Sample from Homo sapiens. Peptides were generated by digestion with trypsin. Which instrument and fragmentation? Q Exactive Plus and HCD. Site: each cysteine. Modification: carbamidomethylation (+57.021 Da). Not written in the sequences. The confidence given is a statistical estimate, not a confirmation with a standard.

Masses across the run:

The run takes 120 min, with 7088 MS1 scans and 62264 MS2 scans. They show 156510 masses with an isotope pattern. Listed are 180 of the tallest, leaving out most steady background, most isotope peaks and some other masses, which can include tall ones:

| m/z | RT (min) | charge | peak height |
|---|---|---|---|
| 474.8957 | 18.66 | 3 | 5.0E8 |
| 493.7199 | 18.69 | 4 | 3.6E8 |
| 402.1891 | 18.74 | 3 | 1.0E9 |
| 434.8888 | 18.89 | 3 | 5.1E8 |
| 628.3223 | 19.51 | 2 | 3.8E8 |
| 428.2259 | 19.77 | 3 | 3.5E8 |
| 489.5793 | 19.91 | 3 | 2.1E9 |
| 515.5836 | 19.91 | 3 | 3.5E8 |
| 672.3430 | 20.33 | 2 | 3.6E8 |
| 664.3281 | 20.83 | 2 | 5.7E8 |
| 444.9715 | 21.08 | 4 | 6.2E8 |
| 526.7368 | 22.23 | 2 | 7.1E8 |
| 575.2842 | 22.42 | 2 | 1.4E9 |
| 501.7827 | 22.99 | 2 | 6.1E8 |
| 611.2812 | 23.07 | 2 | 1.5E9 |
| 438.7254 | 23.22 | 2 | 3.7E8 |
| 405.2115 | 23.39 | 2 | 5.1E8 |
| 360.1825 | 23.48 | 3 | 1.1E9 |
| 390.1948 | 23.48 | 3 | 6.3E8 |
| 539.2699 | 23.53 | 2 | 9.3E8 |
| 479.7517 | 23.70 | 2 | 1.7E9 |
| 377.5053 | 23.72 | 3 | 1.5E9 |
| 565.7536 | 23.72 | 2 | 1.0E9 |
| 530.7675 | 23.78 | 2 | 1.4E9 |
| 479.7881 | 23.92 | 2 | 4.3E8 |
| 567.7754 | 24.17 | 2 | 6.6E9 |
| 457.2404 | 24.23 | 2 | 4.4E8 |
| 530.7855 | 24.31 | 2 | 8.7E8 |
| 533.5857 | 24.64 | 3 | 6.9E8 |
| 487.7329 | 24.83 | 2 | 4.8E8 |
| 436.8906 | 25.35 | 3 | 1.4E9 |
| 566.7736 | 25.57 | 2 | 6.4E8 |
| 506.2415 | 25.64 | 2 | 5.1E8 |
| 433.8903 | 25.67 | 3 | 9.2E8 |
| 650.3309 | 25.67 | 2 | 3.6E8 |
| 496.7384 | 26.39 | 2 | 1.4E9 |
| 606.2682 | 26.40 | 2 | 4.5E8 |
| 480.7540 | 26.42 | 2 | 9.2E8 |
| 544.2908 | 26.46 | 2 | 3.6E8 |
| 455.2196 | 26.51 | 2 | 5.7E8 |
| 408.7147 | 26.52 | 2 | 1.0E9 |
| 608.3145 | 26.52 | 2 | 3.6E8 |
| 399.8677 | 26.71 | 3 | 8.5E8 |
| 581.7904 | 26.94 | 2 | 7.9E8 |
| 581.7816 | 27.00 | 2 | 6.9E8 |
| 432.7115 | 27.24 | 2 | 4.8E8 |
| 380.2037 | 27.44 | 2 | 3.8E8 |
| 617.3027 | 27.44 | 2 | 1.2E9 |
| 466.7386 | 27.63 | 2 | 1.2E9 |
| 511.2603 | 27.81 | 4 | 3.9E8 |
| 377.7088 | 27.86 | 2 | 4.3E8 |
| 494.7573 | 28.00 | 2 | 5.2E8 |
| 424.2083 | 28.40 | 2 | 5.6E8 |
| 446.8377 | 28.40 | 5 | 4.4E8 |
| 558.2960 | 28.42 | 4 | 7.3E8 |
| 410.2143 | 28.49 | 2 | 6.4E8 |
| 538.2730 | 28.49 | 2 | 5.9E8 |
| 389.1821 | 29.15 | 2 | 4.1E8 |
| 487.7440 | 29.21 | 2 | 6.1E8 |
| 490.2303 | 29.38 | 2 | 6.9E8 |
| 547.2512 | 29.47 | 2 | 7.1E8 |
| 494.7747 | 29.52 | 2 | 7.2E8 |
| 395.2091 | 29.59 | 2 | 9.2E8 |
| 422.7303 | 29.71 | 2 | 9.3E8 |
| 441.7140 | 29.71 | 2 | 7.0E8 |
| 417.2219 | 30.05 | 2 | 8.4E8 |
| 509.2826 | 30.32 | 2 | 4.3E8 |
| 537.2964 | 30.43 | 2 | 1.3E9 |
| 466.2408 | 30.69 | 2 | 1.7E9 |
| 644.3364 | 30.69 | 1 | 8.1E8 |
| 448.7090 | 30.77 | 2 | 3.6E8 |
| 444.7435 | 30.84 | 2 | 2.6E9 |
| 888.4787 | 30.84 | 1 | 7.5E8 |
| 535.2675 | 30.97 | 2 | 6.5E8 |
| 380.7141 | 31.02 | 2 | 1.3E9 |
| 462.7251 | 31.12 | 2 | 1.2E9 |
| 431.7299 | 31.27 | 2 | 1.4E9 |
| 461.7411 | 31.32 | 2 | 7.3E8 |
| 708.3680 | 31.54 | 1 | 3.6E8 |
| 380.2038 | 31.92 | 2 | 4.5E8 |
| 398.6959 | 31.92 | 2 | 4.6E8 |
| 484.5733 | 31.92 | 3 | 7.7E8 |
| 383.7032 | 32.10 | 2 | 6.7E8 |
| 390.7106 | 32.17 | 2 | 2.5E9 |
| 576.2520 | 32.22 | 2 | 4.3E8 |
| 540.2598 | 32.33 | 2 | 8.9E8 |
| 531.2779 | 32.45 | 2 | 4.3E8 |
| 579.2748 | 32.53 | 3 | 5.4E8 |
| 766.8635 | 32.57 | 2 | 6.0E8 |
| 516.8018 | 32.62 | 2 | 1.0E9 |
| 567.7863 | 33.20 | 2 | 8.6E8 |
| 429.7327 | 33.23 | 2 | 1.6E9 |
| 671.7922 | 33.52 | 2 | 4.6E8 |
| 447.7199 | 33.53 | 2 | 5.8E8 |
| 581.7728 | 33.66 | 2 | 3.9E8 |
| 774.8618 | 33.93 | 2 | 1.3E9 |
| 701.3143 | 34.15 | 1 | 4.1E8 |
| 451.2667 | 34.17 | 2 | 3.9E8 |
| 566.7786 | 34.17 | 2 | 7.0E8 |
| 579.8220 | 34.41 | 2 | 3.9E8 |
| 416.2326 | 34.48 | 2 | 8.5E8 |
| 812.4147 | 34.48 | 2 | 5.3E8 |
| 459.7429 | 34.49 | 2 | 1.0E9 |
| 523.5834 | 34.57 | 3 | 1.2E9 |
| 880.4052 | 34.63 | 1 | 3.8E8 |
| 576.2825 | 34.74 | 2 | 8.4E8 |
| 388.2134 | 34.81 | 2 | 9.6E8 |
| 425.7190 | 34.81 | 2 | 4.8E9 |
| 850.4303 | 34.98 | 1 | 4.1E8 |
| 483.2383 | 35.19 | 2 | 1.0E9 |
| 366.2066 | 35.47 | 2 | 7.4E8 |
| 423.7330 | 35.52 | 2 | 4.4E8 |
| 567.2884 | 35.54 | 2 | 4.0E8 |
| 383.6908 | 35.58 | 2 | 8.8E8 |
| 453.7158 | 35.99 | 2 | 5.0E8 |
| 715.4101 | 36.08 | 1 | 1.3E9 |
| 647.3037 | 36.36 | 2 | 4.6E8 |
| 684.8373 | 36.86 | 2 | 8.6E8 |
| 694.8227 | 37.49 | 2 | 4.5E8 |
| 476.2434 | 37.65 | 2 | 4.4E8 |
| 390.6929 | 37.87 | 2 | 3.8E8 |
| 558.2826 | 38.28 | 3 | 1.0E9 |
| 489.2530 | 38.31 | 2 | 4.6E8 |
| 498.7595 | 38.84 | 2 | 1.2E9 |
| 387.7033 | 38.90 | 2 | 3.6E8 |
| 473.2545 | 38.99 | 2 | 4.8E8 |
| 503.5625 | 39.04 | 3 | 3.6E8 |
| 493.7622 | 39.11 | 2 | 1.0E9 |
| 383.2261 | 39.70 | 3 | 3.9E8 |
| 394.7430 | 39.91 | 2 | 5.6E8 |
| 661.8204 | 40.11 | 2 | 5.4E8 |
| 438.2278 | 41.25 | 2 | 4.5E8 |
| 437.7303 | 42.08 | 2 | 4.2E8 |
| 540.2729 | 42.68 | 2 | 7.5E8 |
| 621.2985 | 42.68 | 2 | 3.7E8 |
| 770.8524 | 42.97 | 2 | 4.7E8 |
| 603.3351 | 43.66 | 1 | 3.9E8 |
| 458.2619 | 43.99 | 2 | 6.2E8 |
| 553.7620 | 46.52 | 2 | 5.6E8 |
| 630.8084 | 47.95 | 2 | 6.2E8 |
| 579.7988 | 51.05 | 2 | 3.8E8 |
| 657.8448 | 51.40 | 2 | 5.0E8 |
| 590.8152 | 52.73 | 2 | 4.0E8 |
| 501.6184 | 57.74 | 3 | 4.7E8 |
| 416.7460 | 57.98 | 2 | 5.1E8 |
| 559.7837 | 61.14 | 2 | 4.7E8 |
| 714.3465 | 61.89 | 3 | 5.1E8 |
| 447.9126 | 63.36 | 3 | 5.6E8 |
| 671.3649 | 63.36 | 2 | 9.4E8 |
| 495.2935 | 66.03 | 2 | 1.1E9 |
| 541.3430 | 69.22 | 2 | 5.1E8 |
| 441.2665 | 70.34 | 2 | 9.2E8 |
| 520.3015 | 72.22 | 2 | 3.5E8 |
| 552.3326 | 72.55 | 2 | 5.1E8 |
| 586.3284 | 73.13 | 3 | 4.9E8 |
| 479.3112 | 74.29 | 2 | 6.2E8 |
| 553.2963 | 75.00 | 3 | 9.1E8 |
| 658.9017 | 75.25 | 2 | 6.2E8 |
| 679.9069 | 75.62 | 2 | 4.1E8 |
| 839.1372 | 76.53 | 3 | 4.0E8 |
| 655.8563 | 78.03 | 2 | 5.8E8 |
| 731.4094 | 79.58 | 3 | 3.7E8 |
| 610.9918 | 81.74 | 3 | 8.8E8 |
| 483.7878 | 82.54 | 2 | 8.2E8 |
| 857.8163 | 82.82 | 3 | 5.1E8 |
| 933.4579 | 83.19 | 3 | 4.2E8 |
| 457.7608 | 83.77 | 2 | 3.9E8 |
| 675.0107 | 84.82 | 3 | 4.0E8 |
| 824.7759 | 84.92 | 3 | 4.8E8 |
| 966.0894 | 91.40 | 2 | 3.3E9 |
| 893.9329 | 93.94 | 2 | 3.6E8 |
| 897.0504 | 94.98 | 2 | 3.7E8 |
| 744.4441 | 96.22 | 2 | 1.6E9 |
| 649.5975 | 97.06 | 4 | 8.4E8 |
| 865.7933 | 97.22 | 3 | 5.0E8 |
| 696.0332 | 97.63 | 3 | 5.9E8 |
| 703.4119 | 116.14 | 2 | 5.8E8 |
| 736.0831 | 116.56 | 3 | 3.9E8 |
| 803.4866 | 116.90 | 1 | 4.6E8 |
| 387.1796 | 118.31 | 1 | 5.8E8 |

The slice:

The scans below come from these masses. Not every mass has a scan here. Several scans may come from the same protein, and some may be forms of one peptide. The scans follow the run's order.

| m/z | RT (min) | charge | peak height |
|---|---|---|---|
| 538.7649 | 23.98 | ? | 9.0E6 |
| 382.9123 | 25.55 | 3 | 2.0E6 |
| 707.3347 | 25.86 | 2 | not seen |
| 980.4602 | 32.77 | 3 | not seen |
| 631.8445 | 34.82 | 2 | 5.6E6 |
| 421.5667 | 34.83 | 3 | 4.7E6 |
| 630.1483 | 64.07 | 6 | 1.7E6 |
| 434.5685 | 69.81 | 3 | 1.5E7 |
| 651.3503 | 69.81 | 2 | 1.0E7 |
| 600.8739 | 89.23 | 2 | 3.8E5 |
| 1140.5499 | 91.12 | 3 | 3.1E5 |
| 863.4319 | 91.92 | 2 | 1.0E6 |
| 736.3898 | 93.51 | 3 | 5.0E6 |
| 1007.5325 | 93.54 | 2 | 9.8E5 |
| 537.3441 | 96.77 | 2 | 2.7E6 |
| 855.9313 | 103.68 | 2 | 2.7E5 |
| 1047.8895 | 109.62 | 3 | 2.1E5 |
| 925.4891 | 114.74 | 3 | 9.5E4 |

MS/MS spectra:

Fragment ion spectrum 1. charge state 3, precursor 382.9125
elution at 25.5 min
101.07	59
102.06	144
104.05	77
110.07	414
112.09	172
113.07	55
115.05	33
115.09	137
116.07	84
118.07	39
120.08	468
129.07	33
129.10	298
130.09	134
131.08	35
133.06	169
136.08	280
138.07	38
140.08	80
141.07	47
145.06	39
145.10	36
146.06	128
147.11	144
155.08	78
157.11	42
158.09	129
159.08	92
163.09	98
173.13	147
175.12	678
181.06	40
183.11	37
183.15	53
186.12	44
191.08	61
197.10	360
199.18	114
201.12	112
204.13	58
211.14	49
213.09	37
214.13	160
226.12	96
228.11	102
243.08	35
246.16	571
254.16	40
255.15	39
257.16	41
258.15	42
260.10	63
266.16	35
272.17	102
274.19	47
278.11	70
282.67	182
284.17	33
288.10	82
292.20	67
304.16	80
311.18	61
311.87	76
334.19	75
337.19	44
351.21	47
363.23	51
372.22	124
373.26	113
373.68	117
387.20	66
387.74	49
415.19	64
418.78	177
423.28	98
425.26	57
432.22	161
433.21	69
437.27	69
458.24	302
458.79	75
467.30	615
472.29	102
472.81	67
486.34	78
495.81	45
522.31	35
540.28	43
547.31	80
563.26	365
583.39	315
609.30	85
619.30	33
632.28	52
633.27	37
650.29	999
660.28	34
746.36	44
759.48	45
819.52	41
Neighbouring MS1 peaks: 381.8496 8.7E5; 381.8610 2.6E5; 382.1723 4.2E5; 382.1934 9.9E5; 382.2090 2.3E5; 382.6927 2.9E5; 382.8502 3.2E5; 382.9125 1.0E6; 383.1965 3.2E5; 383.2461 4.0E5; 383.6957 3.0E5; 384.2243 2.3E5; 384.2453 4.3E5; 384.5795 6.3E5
Interpreted peaks: {"112.09": "imm R-NH3", "157.11": "y1-H2O+", "158.09": "y1-NH3+", "175.12": "y1+", "197.10": "b2-NH3+", "214.13": "b2+", "257.16": "y2-NH3+", "274.19": "y2+", "282.67": "b5++", "292.20": "y5++", "311.18": "b3+", "311.87": "y8+++", "351.21": "internal RPP", "373.26": "y3+", "387.74": "b7++", "418.78": "y7++", "437.27": "b8++", "458.79": "y8-NH3++", "467.30": "y8++", "486.34": "y4+", "547.31": "b5-NH3+", "583.39": "y5+", "819.52": "y7-NH3+"}
ID: GRPPRPLVVR, probability 99%

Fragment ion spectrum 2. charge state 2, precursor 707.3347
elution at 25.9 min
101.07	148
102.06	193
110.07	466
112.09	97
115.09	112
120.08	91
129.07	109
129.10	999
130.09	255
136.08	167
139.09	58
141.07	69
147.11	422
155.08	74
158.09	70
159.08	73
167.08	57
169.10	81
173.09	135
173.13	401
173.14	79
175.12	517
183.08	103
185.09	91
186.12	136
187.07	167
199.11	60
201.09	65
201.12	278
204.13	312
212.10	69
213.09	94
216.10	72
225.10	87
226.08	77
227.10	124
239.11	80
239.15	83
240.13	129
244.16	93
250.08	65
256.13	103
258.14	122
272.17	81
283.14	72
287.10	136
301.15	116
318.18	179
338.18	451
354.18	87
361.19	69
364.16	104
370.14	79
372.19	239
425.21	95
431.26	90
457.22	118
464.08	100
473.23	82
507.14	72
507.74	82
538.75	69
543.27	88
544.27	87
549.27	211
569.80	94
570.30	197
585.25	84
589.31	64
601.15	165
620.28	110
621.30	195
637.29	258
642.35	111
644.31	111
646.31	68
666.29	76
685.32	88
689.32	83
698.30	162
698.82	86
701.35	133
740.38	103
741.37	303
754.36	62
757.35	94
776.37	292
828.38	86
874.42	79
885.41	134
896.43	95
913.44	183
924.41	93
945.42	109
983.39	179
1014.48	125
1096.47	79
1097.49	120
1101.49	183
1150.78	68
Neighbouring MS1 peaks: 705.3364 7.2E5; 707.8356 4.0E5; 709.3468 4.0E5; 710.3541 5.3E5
Interpreted peaks: {"102.06": "imm E", "110.07": "imm H", "129.10": "y1-H2O+", "130.09": "y1-NH3+", "147.11": "y1+", "186.12": "y2-H2O+", "204.13": "y2+", "287.10": "b4+", "301.15": "y3-NH3+", "318.18": "y3+", "431.26": "y4+", "457.22": "y8++", "507.74": "y9++", "543.27": "y5-NH3+", "620.28": "b7-H2O+", "621.30": "y12++", "698.82": "parent-NH3++", "776.37": "y7+", "896.43": "y8-NH3+", "913.44": "y8+", "983.39": "b10+", "1014.48": "y9+", "1096.47": "b11+"}
ID: GDGGITHSEEINGK, probability 99%

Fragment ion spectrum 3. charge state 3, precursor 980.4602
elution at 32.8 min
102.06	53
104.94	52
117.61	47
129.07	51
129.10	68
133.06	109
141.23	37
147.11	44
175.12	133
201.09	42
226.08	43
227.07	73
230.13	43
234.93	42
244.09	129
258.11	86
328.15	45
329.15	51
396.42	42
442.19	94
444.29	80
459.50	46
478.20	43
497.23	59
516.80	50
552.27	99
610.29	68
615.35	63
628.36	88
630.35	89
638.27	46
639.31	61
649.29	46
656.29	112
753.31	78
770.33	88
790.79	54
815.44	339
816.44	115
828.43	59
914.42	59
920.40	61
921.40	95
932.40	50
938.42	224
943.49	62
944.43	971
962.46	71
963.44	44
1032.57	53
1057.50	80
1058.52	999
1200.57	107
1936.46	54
Interpreted peaks: none
ID: unassigned

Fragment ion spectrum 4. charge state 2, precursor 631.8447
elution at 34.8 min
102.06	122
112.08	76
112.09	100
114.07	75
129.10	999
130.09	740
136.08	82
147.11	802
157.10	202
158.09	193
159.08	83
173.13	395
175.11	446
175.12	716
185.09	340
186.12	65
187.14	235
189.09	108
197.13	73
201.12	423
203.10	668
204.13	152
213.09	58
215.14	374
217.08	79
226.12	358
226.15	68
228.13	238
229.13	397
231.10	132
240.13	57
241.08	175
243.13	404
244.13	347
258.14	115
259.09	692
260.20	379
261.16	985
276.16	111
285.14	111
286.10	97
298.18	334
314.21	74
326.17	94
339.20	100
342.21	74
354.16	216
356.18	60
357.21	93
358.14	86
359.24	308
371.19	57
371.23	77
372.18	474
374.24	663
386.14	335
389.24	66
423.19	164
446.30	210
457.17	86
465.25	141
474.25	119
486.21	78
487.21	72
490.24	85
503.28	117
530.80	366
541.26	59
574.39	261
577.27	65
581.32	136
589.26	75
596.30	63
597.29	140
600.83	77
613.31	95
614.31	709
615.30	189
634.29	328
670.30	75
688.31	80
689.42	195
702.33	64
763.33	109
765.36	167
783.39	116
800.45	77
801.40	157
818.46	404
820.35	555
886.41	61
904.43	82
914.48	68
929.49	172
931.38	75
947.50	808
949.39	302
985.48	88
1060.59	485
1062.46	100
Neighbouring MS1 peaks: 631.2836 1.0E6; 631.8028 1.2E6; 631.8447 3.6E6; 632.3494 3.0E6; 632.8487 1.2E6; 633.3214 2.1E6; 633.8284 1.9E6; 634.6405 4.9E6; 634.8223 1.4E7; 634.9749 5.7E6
Interpreted peaks: {"102.06": "imm E", "129.10": "y1-H2O+", "130.09": "y1-NH3+", "147.11": "y1+", "175.11": "a2+", "185.09": "b2-H2O+", "203.10": "b2+", "260.20": "y2+", "298.18": "b3-H2O+", "354.16": "internal IEE-H2O", "372.18": "internal IEE", "446.30": "y4+", "465.25": "y8-H2O++", "474.25": "y8++", "487.21": "internal IEED", "530.80": "y9++", "574.39": "y5+", "581.32": "y10++", "689.42": "y6+", "800.45": "y7-H2O+", "818.46": "y7+", "886.41": "b8-H2O+", "904.43": "b8+", "929.49": "y8-H2O+", "947.50": "y8+", "985.48": "b9-H2O+", "1060.59": "y9+"}
ID: TTIEEDKSVLK, probability 99%
Probably co-isolated: SLLEGEGSSGGGGR, 2+, precursor 631.80. Ions: y1+ 175.12, b2+ 201.12, b3+ 314.21, y6+ 490.24, y7+ 577.27, y8+ 634.29, y9+ 763.33, y10+ 820.35

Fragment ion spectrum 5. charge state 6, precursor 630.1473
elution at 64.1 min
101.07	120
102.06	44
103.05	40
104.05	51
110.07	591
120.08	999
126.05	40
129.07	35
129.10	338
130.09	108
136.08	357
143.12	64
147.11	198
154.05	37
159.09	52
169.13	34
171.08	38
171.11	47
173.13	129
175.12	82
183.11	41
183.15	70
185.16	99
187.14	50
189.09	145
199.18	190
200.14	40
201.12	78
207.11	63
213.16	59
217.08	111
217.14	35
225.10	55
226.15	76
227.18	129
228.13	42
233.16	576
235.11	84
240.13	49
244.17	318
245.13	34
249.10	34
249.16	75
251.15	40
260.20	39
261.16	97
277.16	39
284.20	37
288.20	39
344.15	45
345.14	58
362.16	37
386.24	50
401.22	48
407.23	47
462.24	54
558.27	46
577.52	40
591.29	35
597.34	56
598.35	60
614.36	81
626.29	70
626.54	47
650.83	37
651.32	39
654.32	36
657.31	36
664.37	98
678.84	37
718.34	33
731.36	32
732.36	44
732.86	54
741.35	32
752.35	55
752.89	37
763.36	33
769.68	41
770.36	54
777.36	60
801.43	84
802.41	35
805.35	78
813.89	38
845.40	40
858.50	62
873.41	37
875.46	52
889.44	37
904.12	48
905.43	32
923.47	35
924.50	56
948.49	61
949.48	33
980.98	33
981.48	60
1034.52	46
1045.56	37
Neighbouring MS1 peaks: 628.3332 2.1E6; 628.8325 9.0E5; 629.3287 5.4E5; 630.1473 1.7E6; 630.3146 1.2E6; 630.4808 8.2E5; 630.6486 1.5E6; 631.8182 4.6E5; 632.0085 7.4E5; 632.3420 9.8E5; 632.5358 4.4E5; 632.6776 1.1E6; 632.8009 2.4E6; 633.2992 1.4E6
Interpreted peaks: {"101.07": "imm Q", "102.06": "imm E", "110.07": "imm H", "120.08": "imm F", "129.10": "y1-H2O+", "130.09": "y1-NH3+", "136.08": "imm Y", "143.12": "internal GL-CO", "147.11": "y1+", "171.11": "internal GL", "173.13": "internal IS-CO", "183.11": "internal IS-H2O", "189.09": "internal SE-CO", "200.14": "internal QV-CO", "201.12": "internal IS", "217.08": "internal SE", "225.10": "internal SH", "226.15": "y2-H2O+", "228.13": "internal QV", "233.16": "a2+", "244.17": "y2+", "249.16": "internal IY-CO", "261.16": "b2+", "277.16": "internal IY", "344.15": "internal SHH-H2O", "345.14": "internal SEQ", "362.16": "internal SHH", "401.22": "y7++", "407.23": "y3+", "654.32": "y17+++", "664.37": "y6+", "801.43": "y7+", "904.12": "y24+++", "905.43": "b24+++", "948.49": "y8+", "980.98": "y17++", "981.48": "y17++ isotope"}
ID: FISEQVSHHPPISAFHSEGLNHDFLFHGSIYPK with an M+1 precursor, probability 75%; FISEQVSHHPPISAFHSEGLN(deam)HDFLFHGSIYPK, probability 5%; something unlisted, probability 20%
The extra dalton could be deamidation or an isotope peak.

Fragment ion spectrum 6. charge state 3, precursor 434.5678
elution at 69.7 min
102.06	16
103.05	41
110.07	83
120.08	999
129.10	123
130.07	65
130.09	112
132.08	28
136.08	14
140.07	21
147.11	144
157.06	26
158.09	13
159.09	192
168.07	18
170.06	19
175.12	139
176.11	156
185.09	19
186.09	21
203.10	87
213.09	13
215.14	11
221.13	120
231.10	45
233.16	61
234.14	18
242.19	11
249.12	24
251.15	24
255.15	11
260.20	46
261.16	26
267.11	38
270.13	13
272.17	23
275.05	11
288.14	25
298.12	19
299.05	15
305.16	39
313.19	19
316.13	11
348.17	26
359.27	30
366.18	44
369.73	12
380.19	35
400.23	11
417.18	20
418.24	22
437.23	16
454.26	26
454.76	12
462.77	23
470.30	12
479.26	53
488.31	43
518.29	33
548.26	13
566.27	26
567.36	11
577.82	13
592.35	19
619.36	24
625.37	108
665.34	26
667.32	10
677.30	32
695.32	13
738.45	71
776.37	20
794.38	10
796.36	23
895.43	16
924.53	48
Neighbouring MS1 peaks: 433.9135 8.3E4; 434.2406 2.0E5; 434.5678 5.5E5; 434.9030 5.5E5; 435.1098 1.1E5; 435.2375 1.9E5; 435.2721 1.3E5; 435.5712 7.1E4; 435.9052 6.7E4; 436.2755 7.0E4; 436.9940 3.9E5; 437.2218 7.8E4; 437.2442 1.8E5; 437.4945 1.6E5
Interpreted peaks: {"102.06": "imm E", "110.07": "imm H", "120.08": "imm F", "129.10": "y1-H2O+", "130.09": "y1-NH3+", "147.11": "y1+", "159.09": "imm W", "203.10": "internal TE-CO", "213.09": "internal TE-H2O", "221.13": "a2+", "231.10": "internal TE", "242.19": "y2-H2O+", "249.12": "b2+", "251.15": "internal LH", "260.20": "y2+", "267.11": "internal HE", "288.14": "internal EW-CO", "298.12": "internal EW-H2O", "313.19": "y5++", "316.13": "internal EW", "348.17": "internal HEV-H2O", "359.27": "y3+", "366.18": "internal HEV", "369.73": "y6++", "380.19": "internal LHE", "417.18": "internal TEW", "437.23": "internal WLH", "462.77": "y7++", "470.30": "y4-H2O+", "479.26": "internal LHEV", "488.31": "y4+", "518.29": "y8-H2O++", "566.27": "internal EWLH", "577.82": "y9++", "625.37": "y5+", "738.45": "y6+", "924.53": "y7+"}
ID: FTEWLHEVLK, probability 99%

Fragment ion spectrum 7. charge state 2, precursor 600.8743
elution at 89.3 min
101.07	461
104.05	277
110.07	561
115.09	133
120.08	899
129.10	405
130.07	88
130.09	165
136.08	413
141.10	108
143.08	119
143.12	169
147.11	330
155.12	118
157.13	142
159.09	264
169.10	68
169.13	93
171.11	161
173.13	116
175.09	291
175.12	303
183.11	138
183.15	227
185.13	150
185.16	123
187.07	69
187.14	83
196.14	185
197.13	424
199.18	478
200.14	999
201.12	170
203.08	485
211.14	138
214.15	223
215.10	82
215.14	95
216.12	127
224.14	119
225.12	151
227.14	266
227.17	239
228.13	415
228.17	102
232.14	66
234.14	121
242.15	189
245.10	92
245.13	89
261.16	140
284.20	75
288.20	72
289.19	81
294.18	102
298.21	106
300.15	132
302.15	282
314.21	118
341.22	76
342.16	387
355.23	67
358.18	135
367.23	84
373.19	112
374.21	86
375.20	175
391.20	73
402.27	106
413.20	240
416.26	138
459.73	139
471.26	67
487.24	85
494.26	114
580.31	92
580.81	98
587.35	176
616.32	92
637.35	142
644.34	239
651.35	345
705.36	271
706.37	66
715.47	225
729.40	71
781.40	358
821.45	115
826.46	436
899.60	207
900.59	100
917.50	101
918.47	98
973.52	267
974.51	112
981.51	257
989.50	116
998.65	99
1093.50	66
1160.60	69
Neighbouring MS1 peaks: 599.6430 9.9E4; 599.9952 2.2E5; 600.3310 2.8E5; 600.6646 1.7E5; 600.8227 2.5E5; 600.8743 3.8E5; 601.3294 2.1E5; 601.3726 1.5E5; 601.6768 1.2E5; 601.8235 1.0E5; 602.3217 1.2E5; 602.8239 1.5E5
Interpreted peaks: {"104.05": "imm M", "129.10": "y1-H2O+", "130.09": "y1-NH3+", "147.11": "y1+", "175.09": "a2+", "200.14": "y2-H2O+", "201.12": "y2-NH3+", "203.08": "b2+", "289.19": "y3+", "302.15": "b3+", "373.19": "b4+", "402.27": "y4+", "715.47": "y7+", "899.60": "y9+", "998.65": "y10+"}
ID: MAVAIISILAAK, probability 90%

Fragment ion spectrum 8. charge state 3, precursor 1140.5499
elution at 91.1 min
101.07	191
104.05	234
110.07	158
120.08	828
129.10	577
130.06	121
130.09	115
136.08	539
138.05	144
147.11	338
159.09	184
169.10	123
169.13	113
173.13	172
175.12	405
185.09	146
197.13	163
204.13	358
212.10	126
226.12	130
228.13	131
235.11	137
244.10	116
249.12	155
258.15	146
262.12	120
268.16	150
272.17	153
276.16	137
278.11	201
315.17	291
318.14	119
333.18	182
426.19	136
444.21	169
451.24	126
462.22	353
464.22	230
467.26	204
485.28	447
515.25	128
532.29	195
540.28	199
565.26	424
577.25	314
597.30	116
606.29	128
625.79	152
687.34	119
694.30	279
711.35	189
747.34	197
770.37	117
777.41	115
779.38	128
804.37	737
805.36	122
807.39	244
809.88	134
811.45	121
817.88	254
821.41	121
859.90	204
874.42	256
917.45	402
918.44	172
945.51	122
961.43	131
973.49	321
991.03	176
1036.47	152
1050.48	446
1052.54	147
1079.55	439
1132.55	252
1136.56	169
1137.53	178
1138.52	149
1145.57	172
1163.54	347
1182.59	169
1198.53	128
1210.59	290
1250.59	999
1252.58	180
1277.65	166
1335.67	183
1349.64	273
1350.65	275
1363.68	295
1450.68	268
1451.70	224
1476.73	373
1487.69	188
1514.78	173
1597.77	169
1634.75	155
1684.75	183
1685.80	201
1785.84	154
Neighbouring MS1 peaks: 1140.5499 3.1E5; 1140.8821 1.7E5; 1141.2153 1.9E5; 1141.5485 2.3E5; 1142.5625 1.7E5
Interpreted peaks: {"101.07": "imm Q", "104.05": "imm M", "120.08": "imm F", "129.10": "y1-H2O+", "130.06": "y2-NH3++", "130.09": "y1-NH3+", "136.08": "imm Y", "147.11": "y1+", "212.10": "internal PN", "228.13": "b2+", "249.12": "internal FT", "258.15": "y2-H2O+", "262.12": "internal NF", "276.16": "y2+", "278.11": "internal YN", "315.17": "internal SLN", "444.21": "internal SLNE", "464.22": "y4+", "485.28": "b4+", "540.28": "b10++", "565.26": "y5+", "597.30": "b11-NH3++", "625.79": "y11++", "687.34": "b12++", "694.30": "y6+", "807.39": "y7+", "817.88": "b14++", "859.90": "b15-NH3++", "918.44": "y8-H2O+", "1050.48": "y9+", "1079.55": "b10+", "1145.57": "y10-H2O+", "1163.54": "y10+", "1210.59": "b11+", "1250.59": "y11+", "1349.64": "y12+", "1350.65": "y12+ isotope", "1363.68": "b24++", "1450.68": "y13+", "1487.69": "b13+", "1597.77": "y14+", "1634.75": "b14+", "1785.84": "y16+"}
ID: INTRPPNSAQMYNFTSFTVSLNELETGMEK, probability 99%

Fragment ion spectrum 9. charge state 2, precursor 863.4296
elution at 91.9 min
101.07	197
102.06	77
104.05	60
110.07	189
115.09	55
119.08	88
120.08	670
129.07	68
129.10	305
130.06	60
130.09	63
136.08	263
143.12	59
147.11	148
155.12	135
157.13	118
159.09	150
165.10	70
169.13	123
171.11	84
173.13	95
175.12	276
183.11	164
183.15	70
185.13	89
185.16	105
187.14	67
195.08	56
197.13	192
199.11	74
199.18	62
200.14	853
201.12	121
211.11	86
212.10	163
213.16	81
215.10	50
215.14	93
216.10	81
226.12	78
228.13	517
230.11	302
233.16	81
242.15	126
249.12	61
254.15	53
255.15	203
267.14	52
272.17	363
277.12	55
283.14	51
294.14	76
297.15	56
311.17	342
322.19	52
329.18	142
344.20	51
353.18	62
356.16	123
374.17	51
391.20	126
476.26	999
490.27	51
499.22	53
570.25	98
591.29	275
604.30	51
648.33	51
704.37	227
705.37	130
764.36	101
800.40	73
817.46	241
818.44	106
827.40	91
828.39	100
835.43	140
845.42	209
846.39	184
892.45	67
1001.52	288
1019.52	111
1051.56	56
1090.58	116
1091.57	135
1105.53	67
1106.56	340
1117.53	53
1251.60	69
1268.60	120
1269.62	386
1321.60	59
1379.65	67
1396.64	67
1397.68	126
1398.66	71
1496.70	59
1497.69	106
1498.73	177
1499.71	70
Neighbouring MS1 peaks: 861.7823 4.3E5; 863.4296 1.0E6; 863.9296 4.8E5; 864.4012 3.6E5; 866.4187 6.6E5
Interpreted peaks: {"101.07": "imm Q", "120.08": "imm F", "136.08": "imm Y", "159.09": "imm W", "175.12": "y1+", "187.14": "internal LT-CO", "197.13": "internal LT-H2O", "200.14": "a2+", "211.11": "b2-NH3+", "212.10": "internal TQ-H2O", "215.14": "internal LT", "228.13": "b2+", "230.11": "internal TQ", "255.15": "y2-NH3+", "272.17": "y2+", "311.17": "b3-H2O+", "329.18": "b3+", "476.26": "y4+", "591.29": "y5+", "704.37": "y6+", "817.46": "y7+", "1001.52": "y8-H2O+", "1019.52": "y8+", "1106.56": "y9+", "1269.62": "y10+", "1397.68": "y11+", "1498.73": "y12+"}
ID: NLTQYSW(ox)LLDGFPR, probability 90%

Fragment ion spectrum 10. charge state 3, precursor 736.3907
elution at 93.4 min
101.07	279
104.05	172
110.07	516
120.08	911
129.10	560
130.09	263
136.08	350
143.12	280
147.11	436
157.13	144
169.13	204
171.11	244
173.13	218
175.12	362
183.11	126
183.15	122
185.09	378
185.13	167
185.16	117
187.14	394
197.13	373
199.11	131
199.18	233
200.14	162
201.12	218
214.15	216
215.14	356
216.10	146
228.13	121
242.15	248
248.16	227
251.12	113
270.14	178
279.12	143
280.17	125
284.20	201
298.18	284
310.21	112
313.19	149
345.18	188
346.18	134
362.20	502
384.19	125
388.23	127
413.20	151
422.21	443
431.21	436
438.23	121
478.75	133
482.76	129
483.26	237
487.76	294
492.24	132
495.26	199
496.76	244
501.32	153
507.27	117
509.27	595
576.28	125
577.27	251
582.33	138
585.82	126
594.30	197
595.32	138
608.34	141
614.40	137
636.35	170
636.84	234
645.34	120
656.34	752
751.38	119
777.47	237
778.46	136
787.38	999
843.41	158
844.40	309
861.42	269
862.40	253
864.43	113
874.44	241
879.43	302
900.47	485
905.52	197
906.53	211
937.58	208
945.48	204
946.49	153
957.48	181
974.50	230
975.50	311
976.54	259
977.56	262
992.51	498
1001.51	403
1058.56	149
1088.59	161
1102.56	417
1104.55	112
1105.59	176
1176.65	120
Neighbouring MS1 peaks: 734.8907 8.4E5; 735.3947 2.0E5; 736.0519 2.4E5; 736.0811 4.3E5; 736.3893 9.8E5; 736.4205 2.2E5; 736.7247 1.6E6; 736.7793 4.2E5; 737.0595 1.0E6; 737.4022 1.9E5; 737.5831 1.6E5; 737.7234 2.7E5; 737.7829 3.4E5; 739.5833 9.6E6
Interpreted peaks: {"101.07": "a1+", "104.05": "imm M", "110.07": "imm H", "120.08": "imm F", "129.10": "y1-H2O+", "130.09": "y1-NH3+", "143.12": "internal LG-CO", "147.11": "y1+", "171.11": "internal LG", "185.09": "internal SP", "187.14": "internal TL-CO", "197.13": "internal TL-H2O", "214.15": "a2+", "215.14": "internal TL", "216.10": "internal NT", "242.15": "b2+", "248.16": "y2+", "251.12": "internal MF-CO", "279.12": "internal MF", "345.18": "y3-NH3+", "346.18": "b7++", "362.20": "y3+", "431.21": "b9-H2O++", "487.76": "b10-H2O++", "496.76": "b10++", "507.27": "b5+", "509.27": "y4+", "576.28": "b6-H2O+", "577.27": "b6-NH3+", "594.30": "b6+", "595.32": "b12-NH3++", "645.34": "b13-H2O++", "656.34": "y5+", "787.38": "y6+", "861.42": "b9-H2O+", "862.40": "b9-NH3+", "879.43": "b9+", "900.47": "y7+", "946.49": "y17-NH3++", "974.50": "b10-H2O+", "975.50": "b10-NH3+", "992.51": "b10+", "1001.51": "y8+", "1102.56": "y9+", "1105.59": "b11+"}
ID: QLGAHSPSTLLTTLMFFNTK, probability 99%

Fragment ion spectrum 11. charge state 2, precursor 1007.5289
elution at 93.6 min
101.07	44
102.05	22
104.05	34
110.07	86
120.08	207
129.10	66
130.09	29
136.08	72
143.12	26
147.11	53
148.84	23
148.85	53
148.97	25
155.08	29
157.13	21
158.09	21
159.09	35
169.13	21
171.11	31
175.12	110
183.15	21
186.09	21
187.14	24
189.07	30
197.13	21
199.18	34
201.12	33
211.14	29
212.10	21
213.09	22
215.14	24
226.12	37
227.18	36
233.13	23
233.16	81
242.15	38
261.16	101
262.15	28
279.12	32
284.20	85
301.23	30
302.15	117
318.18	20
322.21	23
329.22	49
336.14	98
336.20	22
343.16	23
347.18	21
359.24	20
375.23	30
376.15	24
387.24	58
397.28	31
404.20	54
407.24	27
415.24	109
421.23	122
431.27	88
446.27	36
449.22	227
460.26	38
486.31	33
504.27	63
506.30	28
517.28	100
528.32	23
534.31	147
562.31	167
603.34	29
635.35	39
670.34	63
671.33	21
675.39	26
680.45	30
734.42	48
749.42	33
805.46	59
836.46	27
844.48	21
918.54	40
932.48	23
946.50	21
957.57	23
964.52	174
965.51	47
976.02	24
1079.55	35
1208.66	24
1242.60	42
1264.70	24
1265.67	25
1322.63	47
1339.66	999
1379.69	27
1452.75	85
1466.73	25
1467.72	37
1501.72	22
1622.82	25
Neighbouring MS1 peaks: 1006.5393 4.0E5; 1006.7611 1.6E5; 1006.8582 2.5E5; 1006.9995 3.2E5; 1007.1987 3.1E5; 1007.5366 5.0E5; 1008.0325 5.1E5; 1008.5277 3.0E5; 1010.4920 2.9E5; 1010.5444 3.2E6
Interpreted peaks: {"101.07": "imm Q", "104.05": "imm M", "120.08": "imm F", "136.08": "imm Y", "143.12": "internal GL-CO", "158.09": "y1-NH3+", "171.11": "internal GL", "175.12": "y1+", "183.15": "internal IP-CO", "189.07": "internal MG", "199.18": "internal LI-CO", "211.14": "internal IP", "227.18": "internal LI", "233.16": "a2+", "261.16": "b2+", "279.12": "internal FM", "284.20": "internal GLI", "302.15": "internal MGL", "336.14": "internal FMG", "359.24": "y3+", "376.15": "internal PYD", "415.24": "internal MGLI", "421.23": "a4+", "446.27": "y4+", "449.22": "b4+", "528.32": "y5-NH3+", "534.31": "a5+", "562.31": "b5+", "670.34": "y12++", "675.39": "b6+", "749.42": "y7+", "836.46": "y8+", "964.52": "y9+", "1079.55": "y10+", "1242.60": "y11+", "1322.63": "b12+", "1339.66": "y12+", "1452.75": "y13+"}
ID: IFMGLIPYDQSGFVSAIR, probability 99%

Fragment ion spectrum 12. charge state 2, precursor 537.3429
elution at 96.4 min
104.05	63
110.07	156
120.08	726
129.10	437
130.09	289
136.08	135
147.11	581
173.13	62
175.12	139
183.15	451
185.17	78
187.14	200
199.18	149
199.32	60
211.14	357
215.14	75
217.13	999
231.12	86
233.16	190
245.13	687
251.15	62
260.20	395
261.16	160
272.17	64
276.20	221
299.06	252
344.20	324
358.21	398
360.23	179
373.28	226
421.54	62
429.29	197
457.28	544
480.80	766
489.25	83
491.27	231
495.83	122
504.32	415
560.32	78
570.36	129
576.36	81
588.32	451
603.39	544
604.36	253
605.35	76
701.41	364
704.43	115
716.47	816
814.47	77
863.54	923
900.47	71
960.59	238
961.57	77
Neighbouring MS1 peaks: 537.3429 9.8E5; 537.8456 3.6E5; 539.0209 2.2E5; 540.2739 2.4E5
Interpreted peaks: {"104.05": "imm M", "120.08": "imm F", "129.10": "y1-H2O+", "130.09": "y1-NH3+", "147.11": "y1+", "183.15": "a2+", "211.14": "b2+", "217.13": "internal PF-CO", "231.12": "internal VM", "233.16": "internal FL-CO", "245.13": "internal PF", "260.20": "y2+", "261.16": "internal FL", "344.20": "internal LVM", "358.21": "b3+", "360.23": "internal FLV", "373.28": "y3+", "457.28": "internal PFLV", "480.80": "y8++", "491.27": "internal FLVM", "504.32": "y4+", "570.36": "b5+", "588.32": "internal PFLVM", "603.39": "y5+", "701.41": "b6+", "716.47": "y6+", "863.54": "y7+", "960.59": "y8+"}
ID: LPFLVMIIK, probability 99%

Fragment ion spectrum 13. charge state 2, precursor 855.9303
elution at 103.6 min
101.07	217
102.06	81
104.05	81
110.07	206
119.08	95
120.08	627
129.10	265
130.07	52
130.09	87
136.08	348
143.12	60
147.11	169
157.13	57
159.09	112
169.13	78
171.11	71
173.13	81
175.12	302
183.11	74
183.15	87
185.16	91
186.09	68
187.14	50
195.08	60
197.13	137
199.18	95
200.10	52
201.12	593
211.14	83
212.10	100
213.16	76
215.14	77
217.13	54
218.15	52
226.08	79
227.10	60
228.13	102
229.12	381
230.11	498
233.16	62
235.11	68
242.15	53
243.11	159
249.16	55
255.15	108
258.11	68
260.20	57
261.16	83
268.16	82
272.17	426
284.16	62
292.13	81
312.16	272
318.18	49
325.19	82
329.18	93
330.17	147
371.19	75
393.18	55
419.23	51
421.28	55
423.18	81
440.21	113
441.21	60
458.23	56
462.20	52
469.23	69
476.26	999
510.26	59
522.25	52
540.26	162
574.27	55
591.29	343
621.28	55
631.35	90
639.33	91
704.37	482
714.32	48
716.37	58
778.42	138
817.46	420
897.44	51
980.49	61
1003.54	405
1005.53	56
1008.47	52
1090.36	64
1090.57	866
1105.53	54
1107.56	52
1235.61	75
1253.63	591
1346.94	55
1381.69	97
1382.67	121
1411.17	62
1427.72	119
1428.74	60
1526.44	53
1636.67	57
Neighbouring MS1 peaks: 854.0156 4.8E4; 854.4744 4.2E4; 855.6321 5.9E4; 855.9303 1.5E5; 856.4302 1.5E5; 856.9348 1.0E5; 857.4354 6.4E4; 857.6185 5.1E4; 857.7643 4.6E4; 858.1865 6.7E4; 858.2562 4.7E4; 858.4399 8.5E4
Compared with scan 9, this peptide measures about 15.00 Da lighter. Shared peaks include that scan's y1+, y2+, y4+, y5+, y6+ and y7+.
Interpreted peaks: {"101.07": "imm Q", "120.08": "imm F", "136.08": "imm Y", "159.09": "imm W", "175.12": "y1+", "187.14": "internal LT-CO", "197.13": "internal LT-H2O", "201.12": "a2+", "212.10": "internal TQ-H2O", "215.14": "internal LT", "229.12": "b2+", "230.11": "internal TQ", "255.15": "y2-NH3+", "272.17": "y2+", "292.13": "internal QY", "312.16": "b3-H2O+", "330.17": "b3+", "393.18": "internal TQY", "419.23": "y3+", "440.21": "b4-H2O+", "441.21": "b4-NH3+", "458.23": "b4+", "476.26": "y4+", "574.27": "y5-NH3+", "591.29": "y5+", "621.28": "b5+", "704.37": "y6+", "817.46": "y7+", "1003.54": "y8+", "1090.57": "y9+", "1235.61": "b10+", "1253.63": "y10+", "1381.69": "y11+"}
ID: N(deam)LTQYSWLLDGFPR, probability 98%

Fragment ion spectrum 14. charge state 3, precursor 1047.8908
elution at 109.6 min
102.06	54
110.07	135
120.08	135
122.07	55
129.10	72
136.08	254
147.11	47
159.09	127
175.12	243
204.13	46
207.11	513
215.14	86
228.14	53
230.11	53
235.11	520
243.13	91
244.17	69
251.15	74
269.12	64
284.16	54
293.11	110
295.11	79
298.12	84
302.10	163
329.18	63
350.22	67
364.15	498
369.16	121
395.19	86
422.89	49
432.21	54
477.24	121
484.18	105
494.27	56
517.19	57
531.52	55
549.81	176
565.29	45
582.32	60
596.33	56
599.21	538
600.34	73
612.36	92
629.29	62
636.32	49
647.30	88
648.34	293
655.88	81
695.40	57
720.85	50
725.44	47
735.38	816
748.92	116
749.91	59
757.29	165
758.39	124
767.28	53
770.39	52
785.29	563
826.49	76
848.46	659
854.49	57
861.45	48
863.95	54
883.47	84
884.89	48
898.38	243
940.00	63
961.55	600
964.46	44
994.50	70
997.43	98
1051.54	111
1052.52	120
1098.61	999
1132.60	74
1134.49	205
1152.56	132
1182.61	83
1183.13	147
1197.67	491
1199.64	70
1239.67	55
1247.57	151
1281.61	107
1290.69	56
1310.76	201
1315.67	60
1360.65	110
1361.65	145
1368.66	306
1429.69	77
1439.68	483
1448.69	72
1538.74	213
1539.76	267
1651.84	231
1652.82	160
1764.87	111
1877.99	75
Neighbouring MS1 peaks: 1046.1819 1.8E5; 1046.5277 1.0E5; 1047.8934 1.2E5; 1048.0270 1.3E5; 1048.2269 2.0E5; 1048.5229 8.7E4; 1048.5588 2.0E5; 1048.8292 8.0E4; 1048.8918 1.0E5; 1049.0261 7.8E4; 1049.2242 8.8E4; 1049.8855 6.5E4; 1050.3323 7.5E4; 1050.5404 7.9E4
Interpreted peaks: {"102.06": "imm E", "110.07": "imm H", "120.08": "imm F", "136.08": "imm Y", "175.12": "y1+", "207.11": "a2+", "235.11": "b2+", "329.18": "internal TQV", "364.15": "b3+", "477.24": "b4+", "494.27": "y4+", "647.30": "b6-H2O+", "758.39": "y6+", "861.45": "b8-H2O+", "994.50": "y8+", "1051.54": "y9+", "1152.56": "y10+", "1182.61": "y22++", "1281.61": "y11+", "1315.67": "b25-H2O++", "1368.66": "y12+", "1439.68": "y13+", "1538.74": "y14+", "1651.84": "y15+", "1877.99": "y17+"}
ID: AYELSTLTGTQVLLLVASETGHVYTFATR, probability 99%

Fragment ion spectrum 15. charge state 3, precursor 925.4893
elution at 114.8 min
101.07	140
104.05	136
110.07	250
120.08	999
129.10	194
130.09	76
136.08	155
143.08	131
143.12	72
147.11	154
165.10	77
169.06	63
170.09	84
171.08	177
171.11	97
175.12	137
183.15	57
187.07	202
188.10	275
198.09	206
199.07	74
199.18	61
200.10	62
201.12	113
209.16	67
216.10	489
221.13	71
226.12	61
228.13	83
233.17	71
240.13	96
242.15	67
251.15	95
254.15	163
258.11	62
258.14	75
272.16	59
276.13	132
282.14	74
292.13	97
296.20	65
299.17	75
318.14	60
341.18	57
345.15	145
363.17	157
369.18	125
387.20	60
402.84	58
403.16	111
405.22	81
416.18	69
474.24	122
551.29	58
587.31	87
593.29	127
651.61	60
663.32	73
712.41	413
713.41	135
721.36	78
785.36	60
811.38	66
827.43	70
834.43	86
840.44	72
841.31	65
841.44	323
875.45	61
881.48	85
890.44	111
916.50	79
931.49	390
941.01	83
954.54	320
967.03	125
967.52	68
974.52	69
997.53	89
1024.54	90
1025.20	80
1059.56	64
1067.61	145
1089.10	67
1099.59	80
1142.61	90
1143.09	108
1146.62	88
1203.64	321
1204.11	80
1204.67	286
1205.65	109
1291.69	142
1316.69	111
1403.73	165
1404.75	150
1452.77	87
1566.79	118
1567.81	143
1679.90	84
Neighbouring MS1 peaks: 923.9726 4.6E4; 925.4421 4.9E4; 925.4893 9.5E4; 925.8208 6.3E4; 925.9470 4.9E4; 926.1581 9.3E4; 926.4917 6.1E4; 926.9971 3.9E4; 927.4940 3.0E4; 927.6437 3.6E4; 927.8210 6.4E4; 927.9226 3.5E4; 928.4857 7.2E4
Interpreted peaks: {"101.07": "imm Q", "120.08": "imm F", "129.10": "y1-H2O+", "130.09": "y1-NH3+", "136.08": "imm Y", "147.11": "y1+", "188.10": "a2+", "198.09": "b2-H2O+", "199.07": "b2-NH3+", "216.10": "b2+", "240.13": "internal SIG-H2O", "258.14": "internal SIG", "292.13": "internal SGF", "345.15": "b3-H2O+", "363.17": "b3+", "593.29": "y4+", "721.36": "y5+", "834.43": "y6+", "840.44": "y14++", "931.49": "y7+", "1142.61": "y20++", "1146.62": "y9+", "1203.64": "y10+", "1403.73": "y12+", "1566.79": "y13+", "1567.81": "y13+ isotope", "1679.90": "y14+"}
ID: NTFQSGFLSILYSIGSKPLQIW(diox)DK, probability 85%; something unlisted, probability 15%

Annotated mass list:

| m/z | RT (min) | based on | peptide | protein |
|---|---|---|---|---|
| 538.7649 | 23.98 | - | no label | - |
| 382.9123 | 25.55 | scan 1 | GRPPRPLVVR | PTOV1 |
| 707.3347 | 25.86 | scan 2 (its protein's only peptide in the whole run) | GDGGITHSEEINGK | BCAS1 (rests on one peptide) |
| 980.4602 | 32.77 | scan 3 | no label | - |
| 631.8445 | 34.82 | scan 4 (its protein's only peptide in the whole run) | TTIEEDKSVLK | SETD3 (rests on one peptide) |
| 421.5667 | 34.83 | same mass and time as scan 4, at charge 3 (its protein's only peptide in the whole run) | TTIEEDKSVLK | SETD3 (rests on one peptide) |
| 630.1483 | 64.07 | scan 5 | FISEQVSHHPPISAFHSEGLNHDFLFHGSIYPK with an M+1 precursor (uncertain) | OSBPL2, if the peptide is right |
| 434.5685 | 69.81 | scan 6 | FTEWLHEVLK | QRICH1 |
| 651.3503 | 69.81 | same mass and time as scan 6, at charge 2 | FTEWLHEVLK | QRICH1 |
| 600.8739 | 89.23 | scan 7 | MAVAIISILAAK | ZYG11B |
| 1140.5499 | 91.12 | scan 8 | INTRPPNSAQMYNFTSFTVSLNELETGMEK | OSBPL2 |
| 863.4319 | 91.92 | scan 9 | NLTQYSW(ox)LLDGFPR | AK3 |
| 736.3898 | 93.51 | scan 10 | QLGAHSPSTLLTTLMFFNTK | QRICH1 |
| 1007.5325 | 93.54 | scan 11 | IFMGLIPYDQSGFVSAIR | PTOV1 |
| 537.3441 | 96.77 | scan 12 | LPFLVMIIK | CFAP20 |
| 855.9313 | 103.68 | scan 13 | N(deam)LTQYSWLLDGFPR | AK3 |
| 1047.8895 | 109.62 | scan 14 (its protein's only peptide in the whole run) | AYELSTLTGTQVLLLVASETGHVYTFATR | SRF (rests on one peptide) |
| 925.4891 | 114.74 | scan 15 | NTFQSGFLSILYSIGSKPLQIW(diox)DK | CFAP20 |

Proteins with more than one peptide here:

- Scans 1 and 11: 2 peptides of Prostate tumor-overexpressed gene 1 protein (PTOV1, Q86YD1). These scans cover residues 21-30 and 213-230 of its 416 residues.
- Scans 6 and 10: 2 peptides of Transcriptional regulator QRICH1 (QRICH1, Q2TAL8). These scans cover residues 577-586 and 613-632 of its 776 residues.
- Scans 12 and 15: 2 peptides of Cilia- and flagella-associated protein 20 (CFAP20, Q9Y6A4). These scans cover residues 4-27 and 73-81 of its 193 residues.